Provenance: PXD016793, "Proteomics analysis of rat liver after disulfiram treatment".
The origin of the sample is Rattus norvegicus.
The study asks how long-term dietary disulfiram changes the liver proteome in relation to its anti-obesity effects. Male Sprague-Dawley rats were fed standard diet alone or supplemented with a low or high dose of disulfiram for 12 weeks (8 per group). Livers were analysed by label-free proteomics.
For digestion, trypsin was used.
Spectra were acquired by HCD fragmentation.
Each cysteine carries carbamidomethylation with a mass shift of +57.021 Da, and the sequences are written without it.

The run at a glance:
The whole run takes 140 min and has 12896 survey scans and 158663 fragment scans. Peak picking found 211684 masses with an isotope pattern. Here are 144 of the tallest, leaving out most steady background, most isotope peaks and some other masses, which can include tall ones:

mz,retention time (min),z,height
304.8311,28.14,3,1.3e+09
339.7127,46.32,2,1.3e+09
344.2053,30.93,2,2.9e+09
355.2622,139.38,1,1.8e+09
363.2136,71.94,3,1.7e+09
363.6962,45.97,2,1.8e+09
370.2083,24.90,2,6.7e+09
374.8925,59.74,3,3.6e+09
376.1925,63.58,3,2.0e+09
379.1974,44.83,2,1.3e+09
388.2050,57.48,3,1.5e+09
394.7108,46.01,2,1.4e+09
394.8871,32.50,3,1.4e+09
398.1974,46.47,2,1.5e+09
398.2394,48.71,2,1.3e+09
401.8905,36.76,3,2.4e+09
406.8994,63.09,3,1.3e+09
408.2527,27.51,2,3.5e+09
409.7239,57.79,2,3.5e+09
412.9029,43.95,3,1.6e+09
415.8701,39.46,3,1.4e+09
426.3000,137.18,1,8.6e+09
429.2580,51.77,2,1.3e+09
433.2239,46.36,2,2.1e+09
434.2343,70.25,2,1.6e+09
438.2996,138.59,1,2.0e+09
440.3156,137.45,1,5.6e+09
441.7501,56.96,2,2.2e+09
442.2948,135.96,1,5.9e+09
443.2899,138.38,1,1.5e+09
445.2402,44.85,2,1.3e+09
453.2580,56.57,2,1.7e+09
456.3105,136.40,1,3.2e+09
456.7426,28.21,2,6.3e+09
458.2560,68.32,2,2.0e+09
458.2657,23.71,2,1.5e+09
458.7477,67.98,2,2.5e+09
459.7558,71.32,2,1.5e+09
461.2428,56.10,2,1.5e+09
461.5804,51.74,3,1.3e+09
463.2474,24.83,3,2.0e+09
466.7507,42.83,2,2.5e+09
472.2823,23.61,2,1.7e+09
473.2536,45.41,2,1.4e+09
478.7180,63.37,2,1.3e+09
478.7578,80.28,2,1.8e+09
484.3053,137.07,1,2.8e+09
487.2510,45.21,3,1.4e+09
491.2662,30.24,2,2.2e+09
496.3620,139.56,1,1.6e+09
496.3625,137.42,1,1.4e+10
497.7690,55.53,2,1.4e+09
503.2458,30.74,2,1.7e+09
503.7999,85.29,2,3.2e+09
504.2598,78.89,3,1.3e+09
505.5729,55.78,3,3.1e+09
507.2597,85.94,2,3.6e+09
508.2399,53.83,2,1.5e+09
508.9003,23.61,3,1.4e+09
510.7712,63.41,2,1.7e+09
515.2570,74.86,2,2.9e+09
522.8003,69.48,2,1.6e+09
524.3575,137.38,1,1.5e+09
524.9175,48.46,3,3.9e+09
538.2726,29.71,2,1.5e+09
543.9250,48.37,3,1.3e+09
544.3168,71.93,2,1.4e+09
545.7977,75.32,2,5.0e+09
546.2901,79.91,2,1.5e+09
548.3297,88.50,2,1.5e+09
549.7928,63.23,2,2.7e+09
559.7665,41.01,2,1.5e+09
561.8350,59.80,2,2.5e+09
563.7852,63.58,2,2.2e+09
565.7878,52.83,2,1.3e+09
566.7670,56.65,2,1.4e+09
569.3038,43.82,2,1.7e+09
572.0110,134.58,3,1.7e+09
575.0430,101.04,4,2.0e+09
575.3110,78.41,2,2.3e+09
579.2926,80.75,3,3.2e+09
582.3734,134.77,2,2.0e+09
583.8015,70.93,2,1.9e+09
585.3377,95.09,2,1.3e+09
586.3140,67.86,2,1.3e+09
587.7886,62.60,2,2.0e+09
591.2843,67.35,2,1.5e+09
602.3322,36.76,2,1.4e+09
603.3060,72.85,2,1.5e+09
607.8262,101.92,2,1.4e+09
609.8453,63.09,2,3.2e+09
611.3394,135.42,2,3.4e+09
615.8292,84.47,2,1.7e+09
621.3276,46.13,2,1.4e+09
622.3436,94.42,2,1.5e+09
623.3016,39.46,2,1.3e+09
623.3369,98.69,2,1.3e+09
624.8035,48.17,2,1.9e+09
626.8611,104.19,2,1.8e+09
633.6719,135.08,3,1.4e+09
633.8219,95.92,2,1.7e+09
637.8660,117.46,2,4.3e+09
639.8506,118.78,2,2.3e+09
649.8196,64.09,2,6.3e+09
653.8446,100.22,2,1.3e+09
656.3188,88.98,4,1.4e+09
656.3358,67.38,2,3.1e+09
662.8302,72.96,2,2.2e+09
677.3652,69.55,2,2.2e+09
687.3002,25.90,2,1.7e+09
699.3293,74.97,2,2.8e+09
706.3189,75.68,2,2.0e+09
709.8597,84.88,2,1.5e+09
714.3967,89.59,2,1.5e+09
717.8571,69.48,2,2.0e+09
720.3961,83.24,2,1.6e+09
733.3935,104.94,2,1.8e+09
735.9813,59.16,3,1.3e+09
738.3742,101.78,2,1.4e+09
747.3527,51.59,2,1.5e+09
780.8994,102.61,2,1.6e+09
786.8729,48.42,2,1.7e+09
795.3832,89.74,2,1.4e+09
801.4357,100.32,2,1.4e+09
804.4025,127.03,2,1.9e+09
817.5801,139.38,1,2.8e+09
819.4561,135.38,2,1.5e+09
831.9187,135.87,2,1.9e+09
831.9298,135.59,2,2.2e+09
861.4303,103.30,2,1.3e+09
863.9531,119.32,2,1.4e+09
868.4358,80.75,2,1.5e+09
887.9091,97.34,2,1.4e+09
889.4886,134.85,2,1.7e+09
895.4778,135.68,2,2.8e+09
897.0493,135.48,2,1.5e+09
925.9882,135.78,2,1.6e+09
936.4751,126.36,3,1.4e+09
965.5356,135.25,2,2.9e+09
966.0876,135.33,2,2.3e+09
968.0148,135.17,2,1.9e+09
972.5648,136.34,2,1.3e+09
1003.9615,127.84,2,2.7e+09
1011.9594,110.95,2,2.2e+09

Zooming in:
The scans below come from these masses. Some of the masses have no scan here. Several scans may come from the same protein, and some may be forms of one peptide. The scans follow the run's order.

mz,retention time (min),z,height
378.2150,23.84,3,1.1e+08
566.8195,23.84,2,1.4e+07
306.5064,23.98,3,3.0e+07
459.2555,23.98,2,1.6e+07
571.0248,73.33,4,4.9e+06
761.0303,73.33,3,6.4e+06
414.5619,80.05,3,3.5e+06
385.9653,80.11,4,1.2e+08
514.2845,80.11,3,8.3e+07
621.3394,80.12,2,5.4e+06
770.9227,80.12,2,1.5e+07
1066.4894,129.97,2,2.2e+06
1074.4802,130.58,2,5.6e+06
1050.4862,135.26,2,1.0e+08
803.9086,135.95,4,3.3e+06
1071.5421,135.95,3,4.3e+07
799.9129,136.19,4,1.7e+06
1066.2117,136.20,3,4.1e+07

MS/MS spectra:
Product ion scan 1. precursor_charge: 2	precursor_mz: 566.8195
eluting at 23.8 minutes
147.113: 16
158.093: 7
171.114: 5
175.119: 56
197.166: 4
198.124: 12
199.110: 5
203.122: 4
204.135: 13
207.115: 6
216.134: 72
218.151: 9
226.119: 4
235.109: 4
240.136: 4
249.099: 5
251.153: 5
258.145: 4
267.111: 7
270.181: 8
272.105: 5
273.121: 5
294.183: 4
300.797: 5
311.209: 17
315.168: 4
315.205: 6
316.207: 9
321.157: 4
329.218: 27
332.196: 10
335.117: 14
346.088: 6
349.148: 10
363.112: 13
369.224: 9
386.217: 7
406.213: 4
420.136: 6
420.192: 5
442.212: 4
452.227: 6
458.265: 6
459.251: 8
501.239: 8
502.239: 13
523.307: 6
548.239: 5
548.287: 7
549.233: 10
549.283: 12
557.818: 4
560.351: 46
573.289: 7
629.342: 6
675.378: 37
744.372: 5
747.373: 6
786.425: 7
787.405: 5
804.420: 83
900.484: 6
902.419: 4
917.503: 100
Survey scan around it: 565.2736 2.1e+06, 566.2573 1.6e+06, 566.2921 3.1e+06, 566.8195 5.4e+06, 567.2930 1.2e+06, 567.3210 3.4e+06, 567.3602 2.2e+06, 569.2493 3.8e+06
Putative IDs:
#1 SKIEDGTVKR (prob. 99%)
Protein: 3-alpha-hydroxysteroid dehydrogenase (Akr1c9, P23457) (or a close relative)
Peak labels: 158.093 y1-NH3 | 175.119 y1 | 198.124 b2-H2O | 199.110 b2-NH3 | 216.134 b2 | 240.136 GTV-H2O internal | 258.145 GTV internal | 311.209 b3-H2O | 329.218 b3 | 458.265 b4 | 459.251 y8++ | 523.307 y9++ | 557.818 precursor-H2O++ | 560.351 y5 | 573.289 b5 | 675.378 y6 | 804.420 y7 | 900.484 y8-NH3 | 917.503 y8

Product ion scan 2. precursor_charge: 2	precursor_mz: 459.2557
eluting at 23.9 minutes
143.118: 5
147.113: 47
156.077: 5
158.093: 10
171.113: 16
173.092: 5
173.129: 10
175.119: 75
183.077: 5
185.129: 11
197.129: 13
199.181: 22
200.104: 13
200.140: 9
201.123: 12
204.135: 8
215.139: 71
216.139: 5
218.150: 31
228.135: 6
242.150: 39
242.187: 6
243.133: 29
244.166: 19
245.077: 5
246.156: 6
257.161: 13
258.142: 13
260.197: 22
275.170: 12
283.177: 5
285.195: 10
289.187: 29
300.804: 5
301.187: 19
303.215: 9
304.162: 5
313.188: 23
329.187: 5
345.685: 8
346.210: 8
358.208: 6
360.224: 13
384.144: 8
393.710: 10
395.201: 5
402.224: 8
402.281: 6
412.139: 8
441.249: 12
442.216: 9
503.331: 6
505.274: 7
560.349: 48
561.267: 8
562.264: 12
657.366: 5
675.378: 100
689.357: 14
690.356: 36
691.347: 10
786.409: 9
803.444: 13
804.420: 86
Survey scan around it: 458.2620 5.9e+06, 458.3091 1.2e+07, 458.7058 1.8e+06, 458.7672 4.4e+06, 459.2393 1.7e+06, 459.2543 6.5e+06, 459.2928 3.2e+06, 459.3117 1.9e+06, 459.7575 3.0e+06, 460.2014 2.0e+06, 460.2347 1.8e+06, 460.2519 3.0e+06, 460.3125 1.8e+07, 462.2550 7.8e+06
Against scan 1, the neutral mass is about 215.13 Da lighter. Recurring here: scan 1's y1, y5, y6 and y7. Shifted by that mass: that scan's b4 to 243.133 (b2 here).
Putative IDs:
#1 IEDGTVKR (prob. 99%)
Protein: 3-alpha-hydroxysteroid dehydrogenase (Akr1c9, P23457) (or a close relative)
Peak labels: 158.093 y1-NH3 | 173.129 TV-CO internal | 175.119 y1 | 201.123 TV internal | 215.139 a2 | 243.133 b2 | 245.077 ED internal | 303.215 y2 | 329.187 y6-H2O++ | 393.710 y7-H2O++ | 402.281 y3 | 503.331 y4 | 560.349 y5 | 657.366 y6-H2O | 675.378 y6 | 786.409 y7-H2O | 804.420 y7

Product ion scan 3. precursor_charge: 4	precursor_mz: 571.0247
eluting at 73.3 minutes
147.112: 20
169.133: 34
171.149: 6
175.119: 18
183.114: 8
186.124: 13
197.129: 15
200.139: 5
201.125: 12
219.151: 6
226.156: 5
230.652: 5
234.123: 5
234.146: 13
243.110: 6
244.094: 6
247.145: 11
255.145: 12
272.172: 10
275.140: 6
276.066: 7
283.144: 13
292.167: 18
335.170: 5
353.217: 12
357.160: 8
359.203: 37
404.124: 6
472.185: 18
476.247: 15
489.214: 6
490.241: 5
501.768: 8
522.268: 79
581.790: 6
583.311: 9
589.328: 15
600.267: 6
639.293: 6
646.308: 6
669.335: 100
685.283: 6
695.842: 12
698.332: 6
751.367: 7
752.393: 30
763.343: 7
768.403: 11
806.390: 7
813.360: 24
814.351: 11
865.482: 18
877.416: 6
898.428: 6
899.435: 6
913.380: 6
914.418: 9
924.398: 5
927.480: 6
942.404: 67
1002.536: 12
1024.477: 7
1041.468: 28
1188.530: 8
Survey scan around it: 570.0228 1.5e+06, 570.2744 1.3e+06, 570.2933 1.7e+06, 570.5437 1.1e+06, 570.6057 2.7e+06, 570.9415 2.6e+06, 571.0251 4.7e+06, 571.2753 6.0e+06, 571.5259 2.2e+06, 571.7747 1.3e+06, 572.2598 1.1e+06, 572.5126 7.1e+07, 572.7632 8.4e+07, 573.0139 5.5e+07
Putative IDs:
#1 YKPVCN(+0.98)QVECHLYLNQSK (prob. 90%)
Protein: 3-alpha-hydroxysteroid dehydrogenase (Akr1c9, P23457)
Peak labels: 147.112 y1 | 234.146 y2 | 275.140 b2-NH3 | 292.167 b2 | 357.160 PVC internal | 404.124 CN(+0.98)Q internal | 472.185 PVCN(+0.98) internal | 476.247 y4 | 501.768 y8++ | 581.790 y9++ | 589.328 y5 | 646.308 y10++ | 695.842 y11++ | 751.367 y12-NH3++ | 752.393 y6 | 763.343 b6 | 865.482 y7 | 1002.536 y8 | 1024.477 b16++

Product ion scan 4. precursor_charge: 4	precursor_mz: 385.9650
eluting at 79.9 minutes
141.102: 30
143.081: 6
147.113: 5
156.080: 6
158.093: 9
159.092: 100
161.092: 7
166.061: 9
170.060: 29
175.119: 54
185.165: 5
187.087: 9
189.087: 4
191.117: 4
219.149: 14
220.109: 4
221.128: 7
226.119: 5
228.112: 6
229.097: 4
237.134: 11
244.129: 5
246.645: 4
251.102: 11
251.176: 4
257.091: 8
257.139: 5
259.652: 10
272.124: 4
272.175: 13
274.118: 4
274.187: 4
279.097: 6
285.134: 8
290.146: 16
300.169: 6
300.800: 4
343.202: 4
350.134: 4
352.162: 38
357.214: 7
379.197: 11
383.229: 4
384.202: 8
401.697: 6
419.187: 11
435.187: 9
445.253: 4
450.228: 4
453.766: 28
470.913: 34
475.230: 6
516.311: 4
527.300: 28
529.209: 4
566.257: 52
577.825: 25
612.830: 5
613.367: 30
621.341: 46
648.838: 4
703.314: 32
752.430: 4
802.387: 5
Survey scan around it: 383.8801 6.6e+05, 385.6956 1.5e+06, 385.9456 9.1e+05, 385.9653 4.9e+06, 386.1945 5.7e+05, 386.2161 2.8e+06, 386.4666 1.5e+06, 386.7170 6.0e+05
Putative IDs:
#1 LWSTFHRPELVR (prob. 99%)
Protein: 3-alpha-hydroxysteroid dehydrogenase (Akr1c9, P23457)
Peak labels: 158.093 y1-NH3 | 159.092 immonium W | 161.092 ST-CO internal | 175.119 y1 | 189.087 ST internal | 257.139 FH-CO internal | 272.175 a2 | 274.118 WS internal | 274.187 y2 | 285.134 FH internal | 300.169 b2 | 445.253 y7-NH3++ | 453.766 y7++ | 516.311 y4 | 527.300 y8++ | 577.825 y9++ | 612.830 y10-NH3++ | 613.367 y5 | 621.341 y10++

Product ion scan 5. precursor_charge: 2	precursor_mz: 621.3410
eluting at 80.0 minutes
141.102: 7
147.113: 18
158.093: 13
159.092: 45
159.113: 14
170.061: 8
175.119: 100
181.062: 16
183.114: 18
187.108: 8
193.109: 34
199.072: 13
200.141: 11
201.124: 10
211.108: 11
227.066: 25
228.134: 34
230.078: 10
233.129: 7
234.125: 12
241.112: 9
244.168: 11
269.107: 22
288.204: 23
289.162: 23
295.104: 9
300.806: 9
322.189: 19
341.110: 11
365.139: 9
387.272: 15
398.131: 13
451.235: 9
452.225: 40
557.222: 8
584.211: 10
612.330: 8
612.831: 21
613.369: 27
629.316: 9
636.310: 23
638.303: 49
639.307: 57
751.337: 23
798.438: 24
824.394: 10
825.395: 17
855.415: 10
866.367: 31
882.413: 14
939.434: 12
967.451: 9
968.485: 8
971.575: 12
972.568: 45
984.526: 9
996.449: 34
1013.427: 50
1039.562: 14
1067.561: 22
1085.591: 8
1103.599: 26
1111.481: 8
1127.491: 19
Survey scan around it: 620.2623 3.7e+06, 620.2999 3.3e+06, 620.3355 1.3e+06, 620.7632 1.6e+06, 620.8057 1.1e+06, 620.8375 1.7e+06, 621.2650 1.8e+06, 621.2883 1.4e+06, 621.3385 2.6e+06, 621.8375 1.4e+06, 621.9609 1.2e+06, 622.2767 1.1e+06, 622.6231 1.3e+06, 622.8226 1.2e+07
Putative IDs:
#1 STFHRPELVR (prob. 50%)
Protein: 3-alpha-hydroxysteroid dehydrogenase (Akr1c9, P23457), if the peptide is right
Peak labels: 158.093 y1-NH3 | 175.119 y1 | 387.272 y3 | 612.330 precursor-H2O++ | 612.831 precursor-NH3++ | 613.369 y5 | 629.316 b5 | 855.415 b7 | 968.485 b8 | 1039.562 a9 | 1067.561 b9

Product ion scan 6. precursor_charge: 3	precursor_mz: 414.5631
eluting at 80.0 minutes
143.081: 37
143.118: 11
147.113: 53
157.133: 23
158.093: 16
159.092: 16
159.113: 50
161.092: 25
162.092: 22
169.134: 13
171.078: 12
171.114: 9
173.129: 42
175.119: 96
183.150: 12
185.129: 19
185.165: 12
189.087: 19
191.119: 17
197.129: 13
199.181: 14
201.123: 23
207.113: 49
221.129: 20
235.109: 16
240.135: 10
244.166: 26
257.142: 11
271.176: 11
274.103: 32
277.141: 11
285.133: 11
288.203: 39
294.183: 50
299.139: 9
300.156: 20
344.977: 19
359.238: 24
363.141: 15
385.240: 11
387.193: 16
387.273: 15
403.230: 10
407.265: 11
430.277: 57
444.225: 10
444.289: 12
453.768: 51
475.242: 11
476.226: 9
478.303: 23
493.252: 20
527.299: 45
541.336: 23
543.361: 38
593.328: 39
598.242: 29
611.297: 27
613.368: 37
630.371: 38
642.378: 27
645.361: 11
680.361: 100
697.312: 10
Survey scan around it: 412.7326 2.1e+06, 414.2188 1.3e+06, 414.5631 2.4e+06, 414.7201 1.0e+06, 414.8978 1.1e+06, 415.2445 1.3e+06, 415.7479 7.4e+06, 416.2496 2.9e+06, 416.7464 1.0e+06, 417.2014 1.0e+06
Relative to scan 4, this peptide measures about 299.16 Da lighter. The peaks in common include scan 4's y1, y5, y7++ and y8++.
Putative IDs:
#1 STFHRPELVR (prob. 99%)
Protein: 3-alpha-hydroxysteroid dehydrogenase (Akr1c9, P23457)
Peak labels: 158.093 y1-NH3 | 161.092 a2 | 171.078 b2-H2O | 175.119 y1 | 189.087 b2 | 385.240 y6++ | 387.273 y3 | 453.768 y7++ | 527.299 y8++ | 613.368 y5

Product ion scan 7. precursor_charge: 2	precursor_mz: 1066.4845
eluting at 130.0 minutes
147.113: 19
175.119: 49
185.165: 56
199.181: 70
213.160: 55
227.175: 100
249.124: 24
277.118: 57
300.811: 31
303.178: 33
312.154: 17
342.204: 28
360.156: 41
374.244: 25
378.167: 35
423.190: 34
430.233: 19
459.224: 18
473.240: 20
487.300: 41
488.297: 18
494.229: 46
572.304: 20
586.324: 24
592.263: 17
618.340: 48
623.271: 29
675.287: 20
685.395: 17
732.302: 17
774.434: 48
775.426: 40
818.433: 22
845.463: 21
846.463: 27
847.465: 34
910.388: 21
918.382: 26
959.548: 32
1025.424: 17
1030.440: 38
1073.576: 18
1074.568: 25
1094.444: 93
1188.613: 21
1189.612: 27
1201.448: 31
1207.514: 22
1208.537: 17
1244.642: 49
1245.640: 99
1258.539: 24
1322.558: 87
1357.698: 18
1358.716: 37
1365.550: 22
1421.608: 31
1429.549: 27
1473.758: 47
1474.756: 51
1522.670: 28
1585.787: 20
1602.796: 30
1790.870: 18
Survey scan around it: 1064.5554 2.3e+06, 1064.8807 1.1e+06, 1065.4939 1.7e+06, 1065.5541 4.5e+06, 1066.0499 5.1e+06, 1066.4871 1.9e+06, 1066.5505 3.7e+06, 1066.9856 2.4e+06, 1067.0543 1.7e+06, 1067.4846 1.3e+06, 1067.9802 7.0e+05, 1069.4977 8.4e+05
Putative IDs:
#1 LLFETVDICDTW(+15.99)EAM(+15.99)EK (prob. 50%)
Protein: 3-alpha-hydroxysteroid dehydrogenase (Akr1c9, P23457), if the peptide is right
Peak labels: 147.113 y1 | 199.181 a2 | 227.175 b2 | 360.156 FET-H2O internal | 374.244 b3 | 378.167 FET internal | 423.190 y3 | 430.233 y4-CH4SO | 494.229 y4 | 586.324 b5-H2O | 623.271 y5 | 685.395 b6-H2O | 818.433 b7 | 1201.448 y9 | 1429.549 y11

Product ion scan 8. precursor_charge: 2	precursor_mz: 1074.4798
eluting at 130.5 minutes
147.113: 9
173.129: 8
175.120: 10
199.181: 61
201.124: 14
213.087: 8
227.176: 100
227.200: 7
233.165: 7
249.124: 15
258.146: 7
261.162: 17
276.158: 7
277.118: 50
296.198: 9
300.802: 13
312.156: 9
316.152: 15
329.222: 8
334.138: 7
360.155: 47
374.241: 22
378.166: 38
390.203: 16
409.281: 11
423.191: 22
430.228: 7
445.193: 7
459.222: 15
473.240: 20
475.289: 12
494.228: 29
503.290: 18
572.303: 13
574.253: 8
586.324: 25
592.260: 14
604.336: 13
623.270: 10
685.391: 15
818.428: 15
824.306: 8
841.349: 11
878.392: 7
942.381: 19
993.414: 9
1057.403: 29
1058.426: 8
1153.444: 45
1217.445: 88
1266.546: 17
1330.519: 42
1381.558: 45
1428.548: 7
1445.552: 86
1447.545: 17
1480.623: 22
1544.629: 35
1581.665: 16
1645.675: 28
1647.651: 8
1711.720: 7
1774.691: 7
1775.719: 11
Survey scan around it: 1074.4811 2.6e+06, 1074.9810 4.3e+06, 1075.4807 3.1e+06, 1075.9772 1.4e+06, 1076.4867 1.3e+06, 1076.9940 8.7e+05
Putative IDs:
#1 LLFETVDICDTW(+31.99)EAM(+15.99)EK (prob. 90%)
Protein: 3-alpha-hydroxysteroid dehydrogenase (Akr1c9, P23457)
Peak labels: 147.113 y1 | 173.129 TV-CO internal | 199.181 a2 | 201.124 TV internal | 227.176 b2 | 233.165 LF-CO internal | 249.124 FE-CO internal | 258.146 y2-H2O | 261.162 LF internal | 276.158 y2 | 277.118 FE internal | 316.152 TVD internal | 360.155 FET-H2O internal | 374.241 b3 | 378.166 FET internal | 390.203 LFE internal | 423.191 y3 | 430.228 y4-CH4SO | 445.193 ETVD internal | 475.289 a4 | 494.228 y4 | 503.290 b4 | 586.324 b5-H2O | 604.336 b5 | 623.270 y5 | 685.391 b6-H2O | 818.428 b7 | 824.306 y6-NH3 | 841.349 y6 | 878.392 y7-CH4SO | 942.381 y7 | 993.414 y8-CH4SO | 1057.403 y8 | 1153.444 y9-CH4SO | 1217.445 y9 | 1330.519 y10 | 1381.558 y11-CH4SO | 1428.548 y11-NH3 | 1445.552 y11 | 1480.623 y12-CH4SO | 1544.629 y12 | 1581.665 y13-CH4SO | 1645.675 y13 | 1774.691 y14

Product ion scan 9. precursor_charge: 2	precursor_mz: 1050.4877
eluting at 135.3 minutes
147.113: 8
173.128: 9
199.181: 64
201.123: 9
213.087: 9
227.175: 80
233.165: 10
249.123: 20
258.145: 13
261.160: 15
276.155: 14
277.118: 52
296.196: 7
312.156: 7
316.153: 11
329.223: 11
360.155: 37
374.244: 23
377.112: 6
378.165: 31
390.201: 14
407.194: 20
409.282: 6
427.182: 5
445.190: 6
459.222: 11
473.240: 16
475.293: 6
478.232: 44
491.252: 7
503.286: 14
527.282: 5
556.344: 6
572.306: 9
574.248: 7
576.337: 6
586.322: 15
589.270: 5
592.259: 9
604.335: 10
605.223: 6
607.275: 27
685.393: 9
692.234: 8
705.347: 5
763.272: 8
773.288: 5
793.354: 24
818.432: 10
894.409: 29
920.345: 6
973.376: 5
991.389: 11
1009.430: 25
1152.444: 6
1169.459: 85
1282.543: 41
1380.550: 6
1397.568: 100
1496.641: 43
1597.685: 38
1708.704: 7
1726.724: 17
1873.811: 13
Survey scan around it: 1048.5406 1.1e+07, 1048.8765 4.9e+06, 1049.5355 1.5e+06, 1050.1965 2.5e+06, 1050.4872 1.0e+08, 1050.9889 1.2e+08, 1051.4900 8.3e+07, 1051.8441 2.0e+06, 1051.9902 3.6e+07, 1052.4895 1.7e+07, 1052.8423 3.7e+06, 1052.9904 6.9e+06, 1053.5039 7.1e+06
Relative to scan 8, the neutral mass is about 47.98 Da lighter. Shared peaks include scan 8's b2, b3, b4, b5, b7, y1 and y2. Moved by the same mass: scan 8's y6 to 793.354, y7 to 894.409, y8 to 1009.430, y9 to 1169.459, y10 to 1282.543.
Putative IDs:
#1 LLFETVDICDTWEAMEK (prob. 99%)
Protein: 3-alpha-hydroxysteroid dehydrogenase (Akr1c9, P23457)
Peak labels: 147.113 y1 | 173.128 TV-CO internal | 199.181 a2 | 201.123 TV internal | 227.175 b2 | 233.165 LF-CO internal | 249.123 FE-CO internal | 258.145 y2-H2O | 261.160 LF internal | 276.155 y2 | 277.118 FE internal | 360.155 FET-H2O internal | 374.244 b3 | 377.112 CDT internal | 378.165 FET internal | 390.201 LFE internal | 407.194 y3 | 445.190 ETVD internal | 475.293 a4 | 478.232 y4 | 491.252 LFET internal | 503.286 b4 | 576.337 a5 | 586.322 b5-H2O | 589.270 y5-H2O | 604.335 b5 | 607.275 y5 | 685.393 b6-H2O | 793.354 y6 | 818.432 b7 | 894.409 y7 | 1009.430 y8 | 1169.459 y9 | 1282.543 y10 | 1380.550 y11-NH3 | 1397.568 y11 | 1496.641 y12 | 1597.685 y13 | 1708.704 y14-H2O | 1726.724 y14 | 1873.811 y15

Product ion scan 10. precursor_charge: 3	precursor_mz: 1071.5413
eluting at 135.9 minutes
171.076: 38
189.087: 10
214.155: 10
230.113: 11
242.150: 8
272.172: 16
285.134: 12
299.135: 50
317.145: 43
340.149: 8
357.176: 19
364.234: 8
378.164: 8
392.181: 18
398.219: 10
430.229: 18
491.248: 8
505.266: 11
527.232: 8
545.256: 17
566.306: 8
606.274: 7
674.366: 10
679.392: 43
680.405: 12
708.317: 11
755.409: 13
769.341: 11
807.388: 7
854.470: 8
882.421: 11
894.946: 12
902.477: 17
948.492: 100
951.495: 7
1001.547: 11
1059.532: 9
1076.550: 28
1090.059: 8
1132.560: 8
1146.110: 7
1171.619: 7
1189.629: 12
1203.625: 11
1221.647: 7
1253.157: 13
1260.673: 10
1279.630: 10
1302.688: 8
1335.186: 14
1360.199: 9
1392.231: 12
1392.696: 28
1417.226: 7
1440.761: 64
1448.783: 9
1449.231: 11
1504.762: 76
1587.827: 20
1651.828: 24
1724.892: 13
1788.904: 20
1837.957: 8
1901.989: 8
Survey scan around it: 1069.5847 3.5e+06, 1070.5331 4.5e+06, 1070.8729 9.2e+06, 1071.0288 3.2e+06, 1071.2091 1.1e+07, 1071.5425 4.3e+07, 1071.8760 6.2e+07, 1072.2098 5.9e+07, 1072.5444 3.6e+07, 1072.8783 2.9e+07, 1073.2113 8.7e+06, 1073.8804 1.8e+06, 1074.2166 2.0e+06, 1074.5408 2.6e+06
Putative IDs:
#1 STQLDYVDLYIIHFPM(+15.99)ALQPGDIFFPR (prob. 99%)
Protein: 3-alpha-hydroxysteroid dehydrogenase (Akr1c9, P23457)
Peak labels: 171.076 b2-H2O | 189.087 b2 | 214.155 QL-CO internal | 230.113 TQ internal | 242.150 QL internal | 272.172 y2 | 285.134 HF internal | 299.135 b3-H2O | 317.145 b3 | 357.176 QLD internal | 364.234 IIH internal | 378.164 DYV internal | 392.181 LDY internal | 398.219 IHF internal | 430.229 b4 | 491.248 LDYV internal | 505.266 DLYI internal | 545.256 b5 | 566.306 y4 | 679.392 y5 | 708.317 b6 | 807.388 b7 | 894.946 y15++ | 948.492 y8 | 951.495 y16++ | 1059.532 y9-NH3 | 1076.550 y9 | 1146.110 y19++ | 1171.619 y10-H2O | 1189.629 y10 | 1203.625 y20++ | 1253.157 y21++ | 1260.673 y11 | 1440.761 y13-CH4SO | 1504.762 y13 | 1587.827 y14-CH4SO | 1651.828 y14 | 1724.892 y15-CH4SO

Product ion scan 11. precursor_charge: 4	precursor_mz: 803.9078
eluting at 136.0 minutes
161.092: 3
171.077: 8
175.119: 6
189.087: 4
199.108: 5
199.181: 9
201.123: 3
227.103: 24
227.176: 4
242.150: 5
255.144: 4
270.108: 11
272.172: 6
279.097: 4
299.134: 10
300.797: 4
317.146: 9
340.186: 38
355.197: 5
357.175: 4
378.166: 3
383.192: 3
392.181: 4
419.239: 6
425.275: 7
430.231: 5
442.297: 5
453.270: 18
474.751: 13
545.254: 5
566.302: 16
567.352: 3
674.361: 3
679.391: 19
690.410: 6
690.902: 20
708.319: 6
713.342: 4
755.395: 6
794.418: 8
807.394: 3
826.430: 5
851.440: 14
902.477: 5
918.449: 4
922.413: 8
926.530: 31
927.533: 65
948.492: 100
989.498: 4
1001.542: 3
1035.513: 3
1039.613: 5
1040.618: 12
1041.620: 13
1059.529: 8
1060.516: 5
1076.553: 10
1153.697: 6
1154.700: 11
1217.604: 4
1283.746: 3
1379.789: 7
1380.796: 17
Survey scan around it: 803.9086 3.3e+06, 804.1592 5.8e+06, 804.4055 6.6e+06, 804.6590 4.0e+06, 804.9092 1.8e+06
The same neutral mass as scan 10, in a different charge state and at about the same time. Recurring here: that scan's b5, b6, b7, y2, y4, y5, y8 and y9.
Putative IDs:
#1 STQLDYVDLYIIHFPM(+15.99)ALQPGDIFFPR (prob. 99%)
Protein: 3-alpha-hydroxysteroid dehydrogenase (Akr1c9, P23457)
Peak labels: 161.092 a2 | 171.077 b2-H2O | 175.119 y1 | 189.087 b2 | 199.181 II-CO internal | 227.176 II internal | 242.150 QL internal | 255.144 y2-NH3 | 270.108 PGD internal | 272.172 y2 | 279.097 DY internal | 299.134 b3-H2O | 317.146 b3 | 357.175 QLD internal | 378.166 DYV internal | 383.192 PGDI internal | 392.181 LDY internal | 419.239 y3 | 430.231 b4 | 474.751 y8++ | 545.254 b5 | 566.302 y4 | 679.391 y5 | 708.319 b6 | 794.418 y6 | 807.394 b7 | 851.440 y7 | 922.413 b8 | 948.492 y8 | 1059.529 y9-NH3 | 1060.516 b18-NH3++ | 1076.553 y9

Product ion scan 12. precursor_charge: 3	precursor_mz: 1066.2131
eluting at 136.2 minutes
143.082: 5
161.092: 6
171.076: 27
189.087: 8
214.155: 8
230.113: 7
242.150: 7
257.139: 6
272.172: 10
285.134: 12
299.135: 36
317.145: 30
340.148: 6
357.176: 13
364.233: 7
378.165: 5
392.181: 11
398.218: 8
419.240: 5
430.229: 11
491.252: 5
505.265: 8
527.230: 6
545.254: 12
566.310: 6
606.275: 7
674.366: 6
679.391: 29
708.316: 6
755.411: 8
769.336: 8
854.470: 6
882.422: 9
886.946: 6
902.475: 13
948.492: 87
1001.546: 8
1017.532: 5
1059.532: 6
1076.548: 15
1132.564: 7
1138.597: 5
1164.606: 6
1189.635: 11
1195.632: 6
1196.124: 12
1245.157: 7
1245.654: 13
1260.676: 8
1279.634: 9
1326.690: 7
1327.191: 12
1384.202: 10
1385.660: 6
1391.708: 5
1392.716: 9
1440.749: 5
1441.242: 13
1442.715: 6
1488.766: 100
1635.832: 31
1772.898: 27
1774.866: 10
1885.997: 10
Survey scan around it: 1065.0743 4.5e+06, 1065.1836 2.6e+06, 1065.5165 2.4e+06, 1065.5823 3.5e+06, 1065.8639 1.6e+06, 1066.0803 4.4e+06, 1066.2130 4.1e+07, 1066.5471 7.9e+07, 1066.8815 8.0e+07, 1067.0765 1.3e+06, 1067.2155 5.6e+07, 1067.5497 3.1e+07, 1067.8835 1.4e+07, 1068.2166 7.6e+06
Relative to scan 10, the neutral mass is about 15.98 Da lighter. The peaks in common include that scan's b6, y2, y4, y5, y8, y9, y10 and y11. Moved by the same mass, divided by the ion's charge: that scan's y13 to 1488.766, y14 to 1635.832, y15++ to 886.946, y20++ to 1195.632, y21++ to 1245.157.
Putative IDs:
#1 STQLDYVDLYIIHFPMALQPGDIFFPR (prob. 99%)
Protein: 3-alpha-hydroxysteroid dehydrogenase (Akr1c9, P23457)
Peak labels: 161.092 a2 | 171.076 b2-H2O | 189.087 b2 | 214.155 QL-CO internal | 230.113 TQ internal | 242.150 QL internal | 257.139 HF-CO internal | 272.172 y2 | 285.134 HF internal | 299.135 b3-H2O | 317.145 b3 | 357.176 QLD internal | 364.233 IIH internal | 378.165 DYV internal | 392.181 LDY internal | 398.218 IHF internal | 419.240 y3 | 430.229 b4 | 491.252 LDYV internal | 505.265 DLYI internal | 545.254 b5 | 566.310 y4 | 679.391 y5 | 708.316 b6 | 886.946 y15++ | 948.492 y8 | 1059.532 y9-NH3 | 1076.548 y9 | 1189.635 y10 | 1195.632 y20++ | 1196.124 y20++ 13C | 1245.157 y21++ | 1245.654 y21++ 13C | 1260.676 y11 | 1326.690 y22++ | 1327.191 y22++ 13C | 1384.202 y23++ | 1391.708 y12 | 1440.749 y24++ | 1441.242 y24++ 13C | 1488.766 y13 | 1635.832 y14 | 1772.898 y15 | 1885.997 y16

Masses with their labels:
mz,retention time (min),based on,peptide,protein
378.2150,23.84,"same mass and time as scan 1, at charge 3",SKIEDGTVKR,Akr1c9 (or a close relative)
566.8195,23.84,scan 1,SKIEDGTVKR,Akr1c9 (or a close relative)
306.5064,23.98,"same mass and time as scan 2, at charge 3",IEDGTVKR,Akr1c9 (or a close relative)
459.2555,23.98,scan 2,IEDGTVKR,Akr1c9 (or a close relative)
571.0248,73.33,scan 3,YKPVCN(+0.98)QVECHLYLNQSK,Akr1c9
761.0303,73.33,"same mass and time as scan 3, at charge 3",YKPVCN(+0.98)QVECHLYLNQSK,Akr1c9
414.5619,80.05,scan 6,STFHRPELVR,Akr1c9
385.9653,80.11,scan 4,LWSTFHRPELVR,Akr1c9
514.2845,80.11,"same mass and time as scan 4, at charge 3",LWSTFHRPELVR,Akr1c9
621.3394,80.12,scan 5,STFHRPELVR (only a guess),"Akr1c9, if the peptide is right"
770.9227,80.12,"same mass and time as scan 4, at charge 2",LWSTFHRPELVR,Akr1c9
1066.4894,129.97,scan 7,LLFETVDICDTW(+15.99)EAM(+15.99)EK (only a guess),"Akr1c9, if the peptide is right"
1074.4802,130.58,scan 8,LLFETVDICDTW(+31.99)EAM(+15.99)EK,Akr1c9
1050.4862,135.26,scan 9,LLFETVDICDTWEAMEK,Akr1c9
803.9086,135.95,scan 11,STQLDYVDLYIIHFPM(+15.99)ALQPGDIFFPR,Akr1c9
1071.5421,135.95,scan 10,STQLDYVDLYIIHFPM(+15.99)ALQPGDIFFPR,Akr1c9
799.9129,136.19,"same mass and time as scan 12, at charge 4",STQLDYVDLYIIHFPMALQPGDIFFPR,Akr1c9
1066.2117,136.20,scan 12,STQLDYVDLYIIHFPMALQPGDIFFPR,Akr1c9

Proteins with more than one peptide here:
- Scans 1, 2, 3, 4, 6, 8, 9, 10, 11 and 12: 7 peptides of 3-alpha-hydroxysteroid dehydrogenase (Akr1c9, P23457). These scans cover residues 67-76, 85-96, 105-131, 137-153 and 184-201 of its 322 residues. 2 of the peptides could also come from a close relative. Scans 5 and 7 may belong here too.